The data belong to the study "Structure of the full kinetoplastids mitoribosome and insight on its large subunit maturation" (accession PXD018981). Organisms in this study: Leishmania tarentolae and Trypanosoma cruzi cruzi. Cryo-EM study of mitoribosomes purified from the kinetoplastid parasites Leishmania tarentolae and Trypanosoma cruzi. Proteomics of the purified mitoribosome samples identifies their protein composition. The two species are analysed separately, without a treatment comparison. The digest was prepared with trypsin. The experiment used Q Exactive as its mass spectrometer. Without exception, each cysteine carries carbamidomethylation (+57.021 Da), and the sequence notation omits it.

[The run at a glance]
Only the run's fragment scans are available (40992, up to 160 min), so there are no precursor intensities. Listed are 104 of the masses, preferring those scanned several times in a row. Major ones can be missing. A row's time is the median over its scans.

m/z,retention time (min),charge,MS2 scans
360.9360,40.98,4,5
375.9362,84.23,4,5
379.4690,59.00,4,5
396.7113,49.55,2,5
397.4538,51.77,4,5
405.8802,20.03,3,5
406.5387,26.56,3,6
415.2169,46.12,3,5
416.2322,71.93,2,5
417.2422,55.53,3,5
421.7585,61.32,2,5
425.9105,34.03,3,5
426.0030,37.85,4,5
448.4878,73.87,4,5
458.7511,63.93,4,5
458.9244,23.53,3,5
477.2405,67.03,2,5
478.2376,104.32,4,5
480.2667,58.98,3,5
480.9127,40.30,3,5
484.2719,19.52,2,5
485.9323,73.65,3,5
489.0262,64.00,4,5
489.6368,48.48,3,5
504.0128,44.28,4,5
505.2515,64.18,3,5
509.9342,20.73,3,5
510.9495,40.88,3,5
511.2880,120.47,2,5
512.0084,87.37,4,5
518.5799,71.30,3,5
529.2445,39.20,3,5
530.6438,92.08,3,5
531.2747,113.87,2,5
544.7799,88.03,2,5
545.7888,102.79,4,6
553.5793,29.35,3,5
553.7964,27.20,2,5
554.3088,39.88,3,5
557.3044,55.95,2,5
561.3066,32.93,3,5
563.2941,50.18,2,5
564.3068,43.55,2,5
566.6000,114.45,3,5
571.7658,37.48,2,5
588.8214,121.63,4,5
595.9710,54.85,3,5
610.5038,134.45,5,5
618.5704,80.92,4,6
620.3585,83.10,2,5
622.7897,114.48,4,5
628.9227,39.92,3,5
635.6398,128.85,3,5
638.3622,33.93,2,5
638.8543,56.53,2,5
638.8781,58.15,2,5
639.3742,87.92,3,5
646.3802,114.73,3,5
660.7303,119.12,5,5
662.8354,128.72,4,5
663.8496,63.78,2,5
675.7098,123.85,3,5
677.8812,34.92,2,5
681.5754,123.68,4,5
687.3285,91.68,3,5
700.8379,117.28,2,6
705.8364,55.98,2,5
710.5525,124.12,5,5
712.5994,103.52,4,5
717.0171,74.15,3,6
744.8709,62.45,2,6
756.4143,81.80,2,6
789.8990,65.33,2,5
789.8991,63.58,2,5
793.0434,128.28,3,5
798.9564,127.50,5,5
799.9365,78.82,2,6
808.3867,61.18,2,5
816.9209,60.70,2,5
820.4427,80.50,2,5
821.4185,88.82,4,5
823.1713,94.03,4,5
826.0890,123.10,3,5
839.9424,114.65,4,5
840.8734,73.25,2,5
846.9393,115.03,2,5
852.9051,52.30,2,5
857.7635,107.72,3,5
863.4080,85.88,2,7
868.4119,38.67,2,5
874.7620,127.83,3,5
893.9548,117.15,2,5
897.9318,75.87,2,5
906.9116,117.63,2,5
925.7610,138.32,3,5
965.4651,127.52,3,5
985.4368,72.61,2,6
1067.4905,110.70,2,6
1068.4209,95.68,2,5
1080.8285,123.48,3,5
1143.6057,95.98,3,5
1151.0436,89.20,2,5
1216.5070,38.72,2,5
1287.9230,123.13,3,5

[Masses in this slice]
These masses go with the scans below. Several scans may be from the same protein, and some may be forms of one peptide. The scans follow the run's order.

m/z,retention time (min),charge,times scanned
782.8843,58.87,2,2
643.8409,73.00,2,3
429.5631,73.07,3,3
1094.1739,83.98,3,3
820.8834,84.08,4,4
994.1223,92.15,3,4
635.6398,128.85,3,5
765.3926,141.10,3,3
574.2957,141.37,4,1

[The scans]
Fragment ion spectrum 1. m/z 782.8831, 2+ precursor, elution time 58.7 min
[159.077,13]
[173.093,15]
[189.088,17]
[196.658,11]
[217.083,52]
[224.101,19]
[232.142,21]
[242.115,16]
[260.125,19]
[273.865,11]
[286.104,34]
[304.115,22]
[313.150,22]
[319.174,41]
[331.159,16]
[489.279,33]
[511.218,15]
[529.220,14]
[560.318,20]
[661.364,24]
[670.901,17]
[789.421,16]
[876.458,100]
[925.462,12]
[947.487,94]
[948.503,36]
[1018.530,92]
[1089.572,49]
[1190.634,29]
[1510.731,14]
Identified fragments: 159.077 [internal SA]; 173.093 [internal AT]; 189.088 [a2]; 217.083 [b2]; 232.142 [y2]; 242.115 [internal SAT-18]; 260.125 [internal SAT]; 286.104 [b3-18]; 304.115 [b3]; 319.174 [y3]; 489.279 [y5]; 529.220 [b6-18]; 560.318 [y6]; 661.364 [y7]; 789.421 [y8]; 876.458 [y9]; 947.487 [y10]; 1018.530 [y11]; 1089.572 [y12]; 1190.634 [y13]
Call: SESATAAASQTAGISGR - confident, 99%
Source protein: Uncharacterized protein (LtaPh_1507700, A0A640KDV4)

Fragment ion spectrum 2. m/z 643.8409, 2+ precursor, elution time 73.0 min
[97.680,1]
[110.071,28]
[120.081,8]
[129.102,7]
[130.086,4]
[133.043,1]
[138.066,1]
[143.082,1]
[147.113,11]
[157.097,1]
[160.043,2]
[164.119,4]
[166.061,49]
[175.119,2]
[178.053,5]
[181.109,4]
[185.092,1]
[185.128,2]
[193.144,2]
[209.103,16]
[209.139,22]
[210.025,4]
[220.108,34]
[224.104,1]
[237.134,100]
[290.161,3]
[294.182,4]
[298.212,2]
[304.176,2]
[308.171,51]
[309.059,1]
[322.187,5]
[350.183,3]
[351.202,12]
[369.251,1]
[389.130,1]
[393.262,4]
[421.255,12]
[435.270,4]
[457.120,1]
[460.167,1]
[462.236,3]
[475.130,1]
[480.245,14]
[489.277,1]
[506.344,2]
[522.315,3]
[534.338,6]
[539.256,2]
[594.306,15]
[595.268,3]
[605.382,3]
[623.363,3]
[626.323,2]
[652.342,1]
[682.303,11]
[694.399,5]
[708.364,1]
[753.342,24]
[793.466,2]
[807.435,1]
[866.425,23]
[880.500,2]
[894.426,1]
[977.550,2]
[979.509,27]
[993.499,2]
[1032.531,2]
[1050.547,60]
Identified fragments: 110.071 [imm(H)]; 120.081 [imm(F)]; 129.102 [y1-18]; 130.086 [y1-17]; 147.113 [y1]; 181.109 [internal HA-28]; 185.128 [internal AL]; 209.103 [internal HA]; 209.139 [a2]; 237.134 [b2]; 290.161 [b3-18]; 294.182 [y2]; 298.212 [internal ALL]; 308.171 [b3]; 322.187 [internal HAL]; 351.202 [y3]; 369.251 [internal ALLA]; 389.130 [internal SDEG]; 393.262 [a4]; 421.255 [b4]; 435.270 [internal HALL]; 462.236 [y4-18]; 480.245 [y4]; 506.344 [a5]; 534.338 [b5]; 594.306 [y11^2]; 595.268 [y5]; 605.382 [b6]; 682.303 [y6]; 753.342 [y7]; 807.435 [b8]; 866.425 [y8]; 979.509 [y9]; 993.499 [b10]; 1032.531 [y10-18]; 1050.547 [y10]
Call: VHALLASDEGFK - confident, 99%
Source protein: Uncharacterized protein (LtaPh_1507700, A0A640KDV4)

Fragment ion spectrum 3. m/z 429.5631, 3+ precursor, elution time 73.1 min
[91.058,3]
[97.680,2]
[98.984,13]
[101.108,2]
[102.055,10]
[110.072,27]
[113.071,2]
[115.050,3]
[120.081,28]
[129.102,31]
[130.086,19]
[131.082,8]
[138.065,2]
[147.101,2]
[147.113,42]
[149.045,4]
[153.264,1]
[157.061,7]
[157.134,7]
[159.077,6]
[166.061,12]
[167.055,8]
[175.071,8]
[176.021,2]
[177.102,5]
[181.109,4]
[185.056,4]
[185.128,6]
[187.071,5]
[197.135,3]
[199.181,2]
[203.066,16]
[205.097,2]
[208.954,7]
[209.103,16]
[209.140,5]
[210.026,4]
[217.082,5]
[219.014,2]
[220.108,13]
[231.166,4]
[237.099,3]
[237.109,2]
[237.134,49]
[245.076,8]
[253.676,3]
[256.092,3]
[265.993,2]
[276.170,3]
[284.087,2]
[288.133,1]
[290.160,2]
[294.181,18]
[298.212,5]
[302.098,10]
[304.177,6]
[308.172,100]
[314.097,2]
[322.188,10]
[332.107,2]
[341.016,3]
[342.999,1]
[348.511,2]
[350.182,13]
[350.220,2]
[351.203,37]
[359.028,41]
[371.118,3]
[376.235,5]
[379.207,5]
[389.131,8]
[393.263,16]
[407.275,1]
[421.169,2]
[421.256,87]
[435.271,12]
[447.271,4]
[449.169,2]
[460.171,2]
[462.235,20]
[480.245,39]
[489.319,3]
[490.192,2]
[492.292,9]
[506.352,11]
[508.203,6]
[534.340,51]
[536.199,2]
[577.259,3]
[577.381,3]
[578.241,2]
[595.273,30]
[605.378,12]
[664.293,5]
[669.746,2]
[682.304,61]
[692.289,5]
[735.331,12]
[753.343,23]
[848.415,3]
The same neutral mass as scan 2, at another charge and at about the same time. The peaks in common include that scan's b6, y1, y2, y3, y4, y5, y6 and y7.
Identified fragments: 101.108 [imm(K)]; 102.055 [imm(E)]; 110.072 [imm(H)]; 120.081 [imm(F)]; 129.102 [y1-18]; 130.086 [y1-17]; 131.082 [internal AS-28]; 147.113 [y1]; 157.134 [internal AL-28]; 159.077 [internal AS]; 175.071 [internal SD-28]; 177.102 [internal GF-28]; 181.109 [internal HA-28]; 185.056 [internal SD-18]; 185.128 [internal AL]; 187.071 [internal EG]; 203.066 [internal SD]; 205.097 [internal GF]; 209.103 [internal HA]; 209.140 [a2]; 217.082 [internal DE-28]; 237.134 [b2]; 245.076 [internal DE]; 276.170 [y2-18]; 284.087 [internal DEG-18]; 290.160 [b3-18]; 294.181 [y2]; 298.212 [internal ALL]; 302.098 [internal DEG]; 308.172 [b3]; 314.097 [internal SDE-18]; 322.188 [internal HAL]; 332.107 [internal SDE]; 351.203 [y3]; 389.131 [internal SDEG]; 393.263 [a4]; 421.256 [b4]; 435.271 [internal HALL]; 449.169 [internal DEGF]; 462.235 [y4-18]; 480.245 [y4]; 534.340 [b5]; 577.259 [y5-18]; 577.381 [a6]; 578.241 [y5-17]; 595.273 [y5]; 605.378 [b6]; 664.293 [y6-18]; 682.304 [y6]; 735.331 [y7-18]; 753.343 [y7]; 848.415 [y8-18]
Call: VHALLASDEGFK - confident, 99%
Source protein: Uncharacterized protein (LtaPh_1507700, A0A640KDV4)

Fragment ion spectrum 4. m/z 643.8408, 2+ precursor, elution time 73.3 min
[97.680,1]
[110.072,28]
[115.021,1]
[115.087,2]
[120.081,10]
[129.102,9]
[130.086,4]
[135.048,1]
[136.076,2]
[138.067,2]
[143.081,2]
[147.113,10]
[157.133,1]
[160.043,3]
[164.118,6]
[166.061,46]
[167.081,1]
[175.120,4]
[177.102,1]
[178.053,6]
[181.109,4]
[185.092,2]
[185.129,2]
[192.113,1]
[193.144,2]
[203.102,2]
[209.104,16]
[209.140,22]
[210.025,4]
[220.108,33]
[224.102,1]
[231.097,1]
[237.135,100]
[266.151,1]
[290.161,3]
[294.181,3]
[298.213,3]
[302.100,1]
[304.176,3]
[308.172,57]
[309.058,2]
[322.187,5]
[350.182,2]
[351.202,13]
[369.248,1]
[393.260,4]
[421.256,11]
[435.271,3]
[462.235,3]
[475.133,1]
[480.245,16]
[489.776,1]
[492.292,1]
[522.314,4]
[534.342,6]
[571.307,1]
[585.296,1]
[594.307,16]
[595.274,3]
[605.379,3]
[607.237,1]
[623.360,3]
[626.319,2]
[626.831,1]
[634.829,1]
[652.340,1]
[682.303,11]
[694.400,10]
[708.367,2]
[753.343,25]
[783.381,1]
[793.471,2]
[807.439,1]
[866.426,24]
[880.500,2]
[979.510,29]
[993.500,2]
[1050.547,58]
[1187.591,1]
The same precursor as scan 2 and at about the same time. The peaks in common include that scan's y4, y5, y6, y7, y8, y9, y10 and y11^2.
Identified fragments: 110.072 [imm(H)]; 120.081 [imm(F)]; 129.102 [y1-18]; 130.086 [y1-17]; 147.113 [y1]; 157.133 [internal AL-28]; 181.109 [internal HA-28]; 185.129 [internal AL]; 209.104 [internal HA]; 209.140 [a2]; 237.135 [b2]; 290.161 [b3-18]; 294.181 [y2]; 298.213 [internal ALL]; 302.100 [internal DEG]; 308.172 [b3]; 322.187 [internal HAL]; 351.202 [y3]; 369.248 [internal ALLA]; 393.260 [a4]; 421.256 [b4]; 435.271 [internal HALL]; 462.235 [y4-18]; 480.245 [y4]; 534.342 [b5]; 585.296 [y11-18^2]; 594.307 [y11^2]; 595.274 [y5]; 605.379 [b6]; 682.303 [y6]; 753.343 [y7]; 807.439 [b8]; 866.426 [y8]; 979.510 [y9]; 993.500 [b10]; 1050.547 [y10]
Call: VHALLASDEGFK - confident, 99%
Source protein: Uncharacterized protein (LtaPh_1507700, A0A640KDV4)

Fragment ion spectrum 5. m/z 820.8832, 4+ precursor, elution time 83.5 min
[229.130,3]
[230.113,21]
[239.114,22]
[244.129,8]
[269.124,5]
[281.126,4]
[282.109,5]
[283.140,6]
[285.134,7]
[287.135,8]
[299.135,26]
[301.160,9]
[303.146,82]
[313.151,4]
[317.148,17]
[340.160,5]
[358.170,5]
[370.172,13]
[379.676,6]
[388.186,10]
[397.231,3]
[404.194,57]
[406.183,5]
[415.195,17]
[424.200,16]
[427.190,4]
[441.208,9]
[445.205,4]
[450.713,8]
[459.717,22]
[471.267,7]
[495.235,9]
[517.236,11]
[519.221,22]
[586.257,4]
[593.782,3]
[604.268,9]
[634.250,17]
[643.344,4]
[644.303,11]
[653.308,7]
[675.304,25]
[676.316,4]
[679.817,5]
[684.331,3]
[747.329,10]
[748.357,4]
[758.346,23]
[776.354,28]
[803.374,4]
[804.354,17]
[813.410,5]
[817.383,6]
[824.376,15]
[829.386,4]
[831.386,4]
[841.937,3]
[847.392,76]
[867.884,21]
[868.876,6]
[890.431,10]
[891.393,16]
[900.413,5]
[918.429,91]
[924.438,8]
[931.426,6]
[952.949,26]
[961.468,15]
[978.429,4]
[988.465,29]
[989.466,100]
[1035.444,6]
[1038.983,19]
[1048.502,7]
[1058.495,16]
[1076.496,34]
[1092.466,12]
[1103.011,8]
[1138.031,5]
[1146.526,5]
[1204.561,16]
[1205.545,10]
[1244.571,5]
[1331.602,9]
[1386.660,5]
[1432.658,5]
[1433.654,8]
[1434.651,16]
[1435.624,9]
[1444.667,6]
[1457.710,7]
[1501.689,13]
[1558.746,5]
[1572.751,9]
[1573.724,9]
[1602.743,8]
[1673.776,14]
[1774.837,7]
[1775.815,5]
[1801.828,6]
Identified fragments: 230.113 [internal QT]; 239.114 [internal TH]; 244.129 [internal ATA]; 269.124 [internal ASQ-18]; 285.134 [y2-18]; 287.135 [internal ASQ]; 299.135 [internal SQT-18]; 301.160 [b3]; 303.146 [y2]; 317.148 [internal SQT]; 358.170 [internal AASQ]; 379.676 [b8-18^2]; 388.186 [internal ASQT]; 404.194 [y3]; 415.195 [b9-18^2]; 424.200 [b9^2]; 450.713 [b10-18^2]; 459.717 [b10^2]; 495.235 [b11^2]; 517.236 [b5]; 519.221 [y4]; 586.257 [b6-18]; 593.782 [b13-18^2]; 604.268 [b6]; 634.250 [y5]; 644.303 [b14-18^2]; 653.308 [b14^2]; 675.304 [b7]; 679.817 [b15-18^2]; 747.329 [y6]; 748.357 [a8]; 758.346 [b8-18]; 776.354 [b8]; 804.354 [y7]; 817.383 [b18^2]; 824.376 [y17^2]; 829.386 [b9-18]; 847.392 [b9]; 867.884 [y18^2]; 890.431 [a10]; 891.393 [y8]; 900.413 [b10-18]; 918.429 [b10]; 924.438 [y19^2]; 952.949 [y20^2]; 961.468 [a11]; 978.429 [y9]; 988.465 [y21^2]; 989.466 [b11]; 1035.444 [y10]; 1038.983 [y22^2]; 1048.502 [a12]; 1058.495 [b12-18]; 1076.496 [b12]; 1092.466 [y11]; 1103.011 [y23^2]; 1138.031 [y24-17^2]; 1146.526 [y24^2]; 1204.561 [b13]; 1244.571 [y27-17^2]; 1433.654 [b16]; 1673.776 [b19-17]
Call: SGRSESATAAASQTAGISGRPSSAGGSSGLDDTHF - confident, 99%
Source protein: Uncharacterized protein (LtaPh_1507700, A0A640KDV4)

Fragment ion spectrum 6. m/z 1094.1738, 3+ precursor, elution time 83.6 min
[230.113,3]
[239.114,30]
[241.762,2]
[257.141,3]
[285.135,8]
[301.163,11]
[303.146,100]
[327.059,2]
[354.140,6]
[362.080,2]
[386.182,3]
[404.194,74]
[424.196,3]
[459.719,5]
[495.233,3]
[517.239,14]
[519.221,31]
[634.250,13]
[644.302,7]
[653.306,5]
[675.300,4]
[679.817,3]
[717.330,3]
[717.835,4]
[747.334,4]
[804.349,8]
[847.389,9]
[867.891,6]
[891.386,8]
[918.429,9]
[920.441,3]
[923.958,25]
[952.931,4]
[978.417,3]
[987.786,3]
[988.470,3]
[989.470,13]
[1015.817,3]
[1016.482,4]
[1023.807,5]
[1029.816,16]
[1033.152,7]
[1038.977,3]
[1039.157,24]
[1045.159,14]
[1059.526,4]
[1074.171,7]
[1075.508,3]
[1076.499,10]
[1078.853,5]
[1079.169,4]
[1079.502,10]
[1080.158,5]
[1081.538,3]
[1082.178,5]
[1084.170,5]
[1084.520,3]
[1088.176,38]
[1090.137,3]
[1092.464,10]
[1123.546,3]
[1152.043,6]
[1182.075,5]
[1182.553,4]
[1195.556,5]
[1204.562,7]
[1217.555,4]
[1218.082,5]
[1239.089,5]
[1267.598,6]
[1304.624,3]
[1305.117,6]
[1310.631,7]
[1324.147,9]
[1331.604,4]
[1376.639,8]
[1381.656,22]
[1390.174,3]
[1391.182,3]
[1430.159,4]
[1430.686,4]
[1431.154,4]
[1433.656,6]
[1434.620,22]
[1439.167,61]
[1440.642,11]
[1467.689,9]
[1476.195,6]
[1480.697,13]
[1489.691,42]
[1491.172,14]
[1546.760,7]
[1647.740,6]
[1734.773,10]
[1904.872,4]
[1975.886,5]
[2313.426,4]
Same neutral mass as scan 5, in a different charge state and at about the same time. Shared peaks include that scan's y7, y8, y9, y11, y18^2, y20^2, y21^2 and y22^2.
Identified fragments: 230.113 [internal QT]; 239.114 [internal TH]; 285.135 [y2-18]; 301.163 [b3]; 303.146 [y2]; 354.140 [internal DTH]; 386.182 [y3-18]; 404.194 [y3]; 424.196 [b9^2]; 459.719 [b10^2]; 495.233 [b11^2]; 517.239 [b5]; 519.221 [y4]; 634.250 [y5]; 644.302 [b14-18^2]; 653.306 [b14^2]; 675.300 [b7]; 679.817 [b15-18^2]; 717.330 [b16^2]; 717.835 [b16^2 isotope]; 747.334 [y6]; 804.349 [y7]; 847.389 [b9]; 867.891 [y18^2]; 891.386 [y8]; 918.429 [b10]; 923.958 [b20^2]; 952.931 [y20^2]; 978.417 [y9]; 988.470 [y21^2]; 989.470 [b11]; 1038.977 [y22^2]; 1059.526 [b23^2]; 1076.499 [b12]; 1088.176 [prec-18^3]; 1092.464 [y11]; 1123.546 [b25^2]; 1152.043 [b26^2]; 1195.556 [b27^2]; 1204.562 [b13]; 1217.555 [y26^2]; 1239.089 [b28^2]; 1267.598 [b29^2]; 1324.147 [b30^2]; 1376.639 [b15]; 1381.656 [b31^2]; 1430.159 [b32-18^2]; 1433.656 [b16]; 1434.620 [y15]; 1439.167 [b32^2]; 1480.697 [b33-18^2]; 1489.691 [b33^2]; 1546.760 [b17]; 1647.740 [y17]; 1734.773 [y18]; 1904.872 [y20]; 1975.886 [y21]
Call: SGRSESATAAASQTAGISGRPSSAGGSSGLDDTHF - confident, 99%
Source protein: Uncharacterized protein (LtaPh_1507700, A0A640KDV4)

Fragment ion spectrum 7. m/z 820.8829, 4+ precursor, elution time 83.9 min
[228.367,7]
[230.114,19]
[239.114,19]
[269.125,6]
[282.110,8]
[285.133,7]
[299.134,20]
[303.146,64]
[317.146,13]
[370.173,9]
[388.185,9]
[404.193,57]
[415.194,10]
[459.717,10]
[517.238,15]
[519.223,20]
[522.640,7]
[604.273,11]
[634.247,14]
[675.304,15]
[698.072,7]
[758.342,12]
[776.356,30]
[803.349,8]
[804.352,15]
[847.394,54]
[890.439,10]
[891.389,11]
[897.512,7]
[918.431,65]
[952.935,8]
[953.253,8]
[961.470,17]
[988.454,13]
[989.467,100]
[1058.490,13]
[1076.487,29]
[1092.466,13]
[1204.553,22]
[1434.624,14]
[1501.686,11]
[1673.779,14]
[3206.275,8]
Same precursor as scan 5 and at about the same time. The peaks in common include that scan's y3, y4, y5, y7, y8, y11, y20^2 and y21^2.
Identified fragments: 230.114 [internal QT]; 239.114 [internal TH]; 285.133 [y2-18]; 299.134 [internal SQT-18]; 303.146 [y2]; 317.146 [internal SQT]; 388.185 [internal ASQT]; 404.193 [y3]; 415.194 [b9-18^2]; 459.717 [b10^2]; 517.238 [b5]; 519.223 [y4]; 604.273 [b6]; 634.247 [y5]; 675.304 [b7]; 758.342 [b8-18]; 776.356 [b8]; 804.352 [y7]; 847.394 [b9]; 890.439 [a10]; 891.389 [y8]; 918.431 [b10]; 952.935 [y20^2]; 961.470 [a11]; 988.454 [y21^2]; 989.467 [b11]; 1058.490 [b12-18]; 1076.487 [b12]; 1092.466 [y11]; 1204.553 [b13]; 1434.624 [y15]; 1673.779 [b19-17]
Call: SGRSESATAAASQTAGISGRPSSAGGSSGLDDTHF - confident, 99%
Source protein: Uncharacterized protein (LtaPh_1507700, A0A640KDV4)

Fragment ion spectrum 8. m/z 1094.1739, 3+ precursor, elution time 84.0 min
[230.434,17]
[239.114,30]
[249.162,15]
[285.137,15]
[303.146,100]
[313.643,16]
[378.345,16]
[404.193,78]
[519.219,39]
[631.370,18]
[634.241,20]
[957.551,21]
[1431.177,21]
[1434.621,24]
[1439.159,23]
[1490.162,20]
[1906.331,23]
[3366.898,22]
Same precursor as scan 6 and at about the same time. Shared peaks include scan 6's b32^2, y2, y3, y4, y5 and y15.
Identified fragments: 239.114 [internal TH]; 285.137 [y2-18]; 303.146 [y2]; 404.193 [y3]; 519.219 [y4]; 634.241 [y5]; 1434.621 [y15]; 1439.159 [b32^2]
Call: SGRSESATAAASQTAGISGRPSSAGGSSGLDDTHF - possible, 60%
Source protein: Uncharacterized protein (LtaPh_1507700, A0A640KDV4), if the peptide is right

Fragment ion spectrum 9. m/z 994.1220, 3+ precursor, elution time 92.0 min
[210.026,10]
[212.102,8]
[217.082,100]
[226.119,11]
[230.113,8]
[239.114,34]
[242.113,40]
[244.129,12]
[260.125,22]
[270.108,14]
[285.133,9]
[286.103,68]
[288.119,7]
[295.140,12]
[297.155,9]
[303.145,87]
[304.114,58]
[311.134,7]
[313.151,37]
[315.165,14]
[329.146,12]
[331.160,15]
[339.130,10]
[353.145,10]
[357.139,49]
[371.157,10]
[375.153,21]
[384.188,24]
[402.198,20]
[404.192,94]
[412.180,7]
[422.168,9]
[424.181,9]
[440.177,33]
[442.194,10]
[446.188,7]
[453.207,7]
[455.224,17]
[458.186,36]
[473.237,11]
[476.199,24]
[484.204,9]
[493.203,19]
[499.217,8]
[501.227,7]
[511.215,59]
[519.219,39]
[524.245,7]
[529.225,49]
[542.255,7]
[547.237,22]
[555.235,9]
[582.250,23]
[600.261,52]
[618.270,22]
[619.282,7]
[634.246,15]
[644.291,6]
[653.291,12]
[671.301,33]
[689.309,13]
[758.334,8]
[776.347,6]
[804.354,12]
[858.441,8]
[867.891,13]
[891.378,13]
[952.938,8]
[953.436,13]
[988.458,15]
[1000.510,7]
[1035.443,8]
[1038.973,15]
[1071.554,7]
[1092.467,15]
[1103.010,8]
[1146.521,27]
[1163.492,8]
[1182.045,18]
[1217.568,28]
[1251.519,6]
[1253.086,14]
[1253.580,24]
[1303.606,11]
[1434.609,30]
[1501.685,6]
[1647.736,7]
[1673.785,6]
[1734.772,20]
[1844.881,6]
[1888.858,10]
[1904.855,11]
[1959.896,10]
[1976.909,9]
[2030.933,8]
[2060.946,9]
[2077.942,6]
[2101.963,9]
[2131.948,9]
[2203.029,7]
Relative to scan 6, this peptide measures about 300.16 Da lighter. Recurring here: that scan's y17, y18, y18^2, y20, y20^2, y21^2, y22^2 and y26^2. Shifted by that mass: that scan's b5 to 217.082 (b2 here), b7 to 375.153 (b4 here), b9 to 547.237 (b6 here), b10 to 618.270 (b7 here), b11 to 689.309 (b8 here).
Identified fragments: 212.102 [internal QT-18]; 217.082 [b2]; 226.119 [internal ATA-18]; 230.113 [internal QT]; 239.114 [internal TH]; 242.113 [internal SAT-18]; 244.129 [internal ATA]; 260.125 [internal SAT]; 270.108 [internal ESA-18]; 285.133 [y2-18]; 286.103 [b3-18]; 288.119 [internal ESA]; 303.145 [y2]; 304.114 [b3]; 315.165 [internal ATAA]; 331.160 [internal SATA]; 357.139 [b4-18]; 375.153 [b4]; 404.192 [y3]; 446.188 [y8^2]; 458.186 [b5-18]; 476.199 [b5]; 519.219 [y4]; 529.225 [b6-18]; 547.237 [b6]; 582.250 [y12^2]; 600.261 [b7-18]; 618.270 [b7]; 634.246 [y5]; 671.301 [b8-18]; 689.309 [b8]; 758.334 [b9-18]; 776.347 [b9]; 804.354 [y7]; 867.891 [y18^2]; 891.378 [y8]; 952.938 [y20^2]; 953.436 [y20^2 isotope]; 988.458 [y21^2]; 1035.443 [y10]; 1038.973 [y22^2]; 1092.467 [y11]; 1103.010 [y23^2]; 1146.521 [y24^2]; 1163.492 [y12]; 1182.045 [y25^2]; 1217.568 [y26^2]; 1253.086 [y27^2]; 1253.580 [y27^2 isotope]; 1303.606 [y28^2]; 1434.609 [y15]; 1647.736 [y17]; 1734.772 [y18]; 1904.855 [y20]
Call: SESATAAASQTAGISGRPSSAGGSSGLDDTHF - confident, 99%
Source protein: Uncharacterized protein (LtaPh_1507700, A0A640KDV4)

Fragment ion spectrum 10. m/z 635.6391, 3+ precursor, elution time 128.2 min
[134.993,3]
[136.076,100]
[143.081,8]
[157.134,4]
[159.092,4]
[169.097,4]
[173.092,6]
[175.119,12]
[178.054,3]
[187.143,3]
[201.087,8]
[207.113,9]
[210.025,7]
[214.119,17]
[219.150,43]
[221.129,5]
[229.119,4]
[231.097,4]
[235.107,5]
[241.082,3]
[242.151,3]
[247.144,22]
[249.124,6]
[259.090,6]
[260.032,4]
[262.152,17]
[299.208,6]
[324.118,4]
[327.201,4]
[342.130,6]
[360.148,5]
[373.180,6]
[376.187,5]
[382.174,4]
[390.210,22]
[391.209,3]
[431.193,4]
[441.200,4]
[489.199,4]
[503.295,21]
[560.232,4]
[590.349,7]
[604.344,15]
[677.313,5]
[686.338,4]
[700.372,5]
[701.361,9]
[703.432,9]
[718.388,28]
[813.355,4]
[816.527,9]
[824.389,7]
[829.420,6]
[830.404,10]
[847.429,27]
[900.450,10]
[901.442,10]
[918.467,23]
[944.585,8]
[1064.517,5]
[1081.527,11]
Identified fragments: 136.076 [imm(Y)]; 173.092 [internal AE-28]; 175.119 [y1]; 201.087 [internal AE]; 207.113 [internal AY-28]; 219.150 [a2]; 221.129 [internal TF-28]; 229.119 [internal VE]; 231.097 [internal ET]; 235.107 [internal AY]; 242.151 [internal LQ]; 247.144 [b2]; 249.124 [internal TF]; 262.152 [y2]; 373.180 [y3-17]; 376.187 [b3]; 382.174 [internal FAY]; 390.210 [y3]; 503.295 [y4]; 604.344 [y5]; 700.372 [y6-18]; 701.361 [y6-17]; 718.388 [y6]; 824.389 [b7]; 829.420 [y7-18]; 830.404 [y7-17]; 847.429 [y7]; 900.450 [y8-18]; 901.442 [y8-17]; 918.467 [y8]; 1081.527 [y9]
Call: FVEETFAYAENTLQSR - confident, 99%
Source protein: Uncharacterized protein (LtaPh_1507700, A0A640KDV4)

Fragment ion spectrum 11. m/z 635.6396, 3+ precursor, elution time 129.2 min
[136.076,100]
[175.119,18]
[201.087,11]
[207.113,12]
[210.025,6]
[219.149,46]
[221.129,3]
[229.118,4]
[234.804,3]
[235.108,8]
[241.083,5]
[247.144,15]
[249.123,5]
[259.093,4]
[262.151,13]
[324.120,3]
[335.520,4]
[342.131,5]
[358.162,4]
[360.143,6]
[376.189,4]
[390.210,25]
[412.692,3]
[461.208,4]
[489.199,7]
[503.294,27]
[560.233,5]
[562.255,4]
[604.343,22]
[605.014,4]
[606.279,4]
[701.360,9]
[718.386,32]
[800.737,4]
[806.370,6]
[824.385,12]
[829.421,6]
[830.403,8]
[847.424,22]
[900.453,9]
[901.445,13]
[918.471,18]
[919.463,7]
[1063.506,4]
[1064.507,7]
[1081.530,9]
The same precursor as scan 10. The peaks in common include scan 10's y2, y3, y4, y5, y6, y7, y8 and y9.
Identified fragments: 136.076 [imm(Y)]; 175.119 [y1]; 201.087 [internal AE]; 207.113 [internal AY-28]; 219.149 [a2]; 221.129 [internal TF-28]; 229.118 [internal VE]; 235.108 [internal AY]; 241.083 [internal EE-18]; 247.144 [b2]; 249.123 [internal TF]; 259.093 [internal EE]; 262.151 [y2]; 342.131 [internal EET-18]; 358.162 [internal VEE]; 360.143 [internal EET]; 376.189 [b3]; 390.210 [y3]; 503.294 [y4]; 604.343 [y5]; 606.279 [b5]; 701.360 [y6-17]; 718.386 [y6]; 806.370 [b7-18]; 824.385 [b7]; 829.421 [y7-18]; 830.403 [y7-17]; 847.424 [y7]; 900.453 [y8-18]; 901.445 [y8-17]; 918.471 [y8]; 1064.507 [y9-17]; 1081.530 [y9]
Call: FVEETFAYAENTLQSR - confident, 99%
Source protein: Uncharacterized protein (LtaPh_1507700, A0A640KDV4)

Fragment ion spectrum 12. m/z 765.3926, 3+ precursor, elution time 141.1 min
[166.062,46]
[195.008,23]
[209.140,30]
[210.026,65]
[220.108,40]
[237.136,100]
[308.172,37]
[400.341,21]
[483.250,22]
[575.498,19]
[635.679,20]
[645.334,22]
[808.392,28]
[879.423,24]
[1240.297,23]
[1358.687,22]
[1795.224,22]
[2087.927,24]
Compared with scan 3, this peptide measures about 1007.49 Da heavier. The peaks in common include that scan's b2 and b3. Moved by the same mass: scan 3's y3 to 1358.687 (y12 here).
Identified fragments: 209.140 [a2]; 237.136 [b2]; 308.172 [b3]; 645.334 [y6]; 808.392 [y7]; 879.423 [y8]; 1358.687 [y12]
Call: VHALLASDEGFKFAYSGPQTR - probable, 90%
Source protein: Uncharacterized protein (LtaPh_1507700, A0A640KDV4)

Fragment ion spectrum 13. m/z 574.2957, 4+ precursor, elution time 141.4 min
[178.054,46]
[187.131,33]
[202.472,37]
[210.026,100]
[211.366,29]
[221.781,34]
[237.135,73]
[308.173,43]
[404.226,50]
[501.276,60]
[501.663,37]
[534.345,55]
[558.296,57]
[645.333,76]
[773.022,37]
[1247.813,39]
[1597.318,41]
Same neutral mass as scan 12, in a different charge state and at about the same time. Shared peaks include that scan's b2, b3 and y6.
Identified fragments: 237.135 [b2]; 308.173 [b3]; 404.226 [y3]; 501.276 [y4]; 534.345 [b5]; 558.296 [y5]; 645.333 [y6]
Call: VHALLASDEGFKFAYSGPQTR - probable, 90%
Source protein: Uncharacterized protein (LtaPh_1507700, A0A640KDV4)

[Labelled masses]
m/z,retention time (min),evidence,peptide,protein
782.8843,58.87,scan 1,SESATAAASQTAGISGR,Uncharacterized protein (A0A640KDV4)
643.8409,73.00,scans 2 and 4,VHALLASDEGFK,Uncharacterized protein (A0A640KDV4)
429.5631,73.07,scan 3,VHALLASDEGFK,Uncharacterized protein (A0A640KDV4)
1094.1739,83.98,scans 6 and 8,SGRSESATAAASQTAGISGRPSSAGGSSGLDDTHF,Uncharacterized protein (A0A640KDV4)
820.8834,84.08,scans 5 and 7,SGRSESATAAASQTAGISGRPSSAGGSSGLDDTHF,Uncharacterized protein (A0A640KDV4)
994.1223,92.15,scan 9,SESATAAASQTAGISGRPSSAGGSSGLDDTHF,Uncharacterized protein (A0A640KDV4)
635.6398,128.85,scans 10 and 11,FVEETFAYAENTLQSR,Uncharacterized protein (A0A640KDV4)
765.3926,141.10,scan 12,VHALLASDEGFKFAYSGPQTR,Uncharacterized protein (A0A640KDV4)
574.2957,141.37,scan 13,VHALLASDEGFKFAYSGPQTR,Uncharacterized protein (A0A640KDV4)

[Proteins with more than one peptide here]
- Scans 1, 2, 3, 4, 5, 6, 7, 9, 10, 11, 12 and 13: 6 peptides of Uncharacterized protein (LtaPh_1507700, A0A640KDV4). These scans cover residues 517-553 and 621-655 of its 655 residues. Scan 8 may belong here too.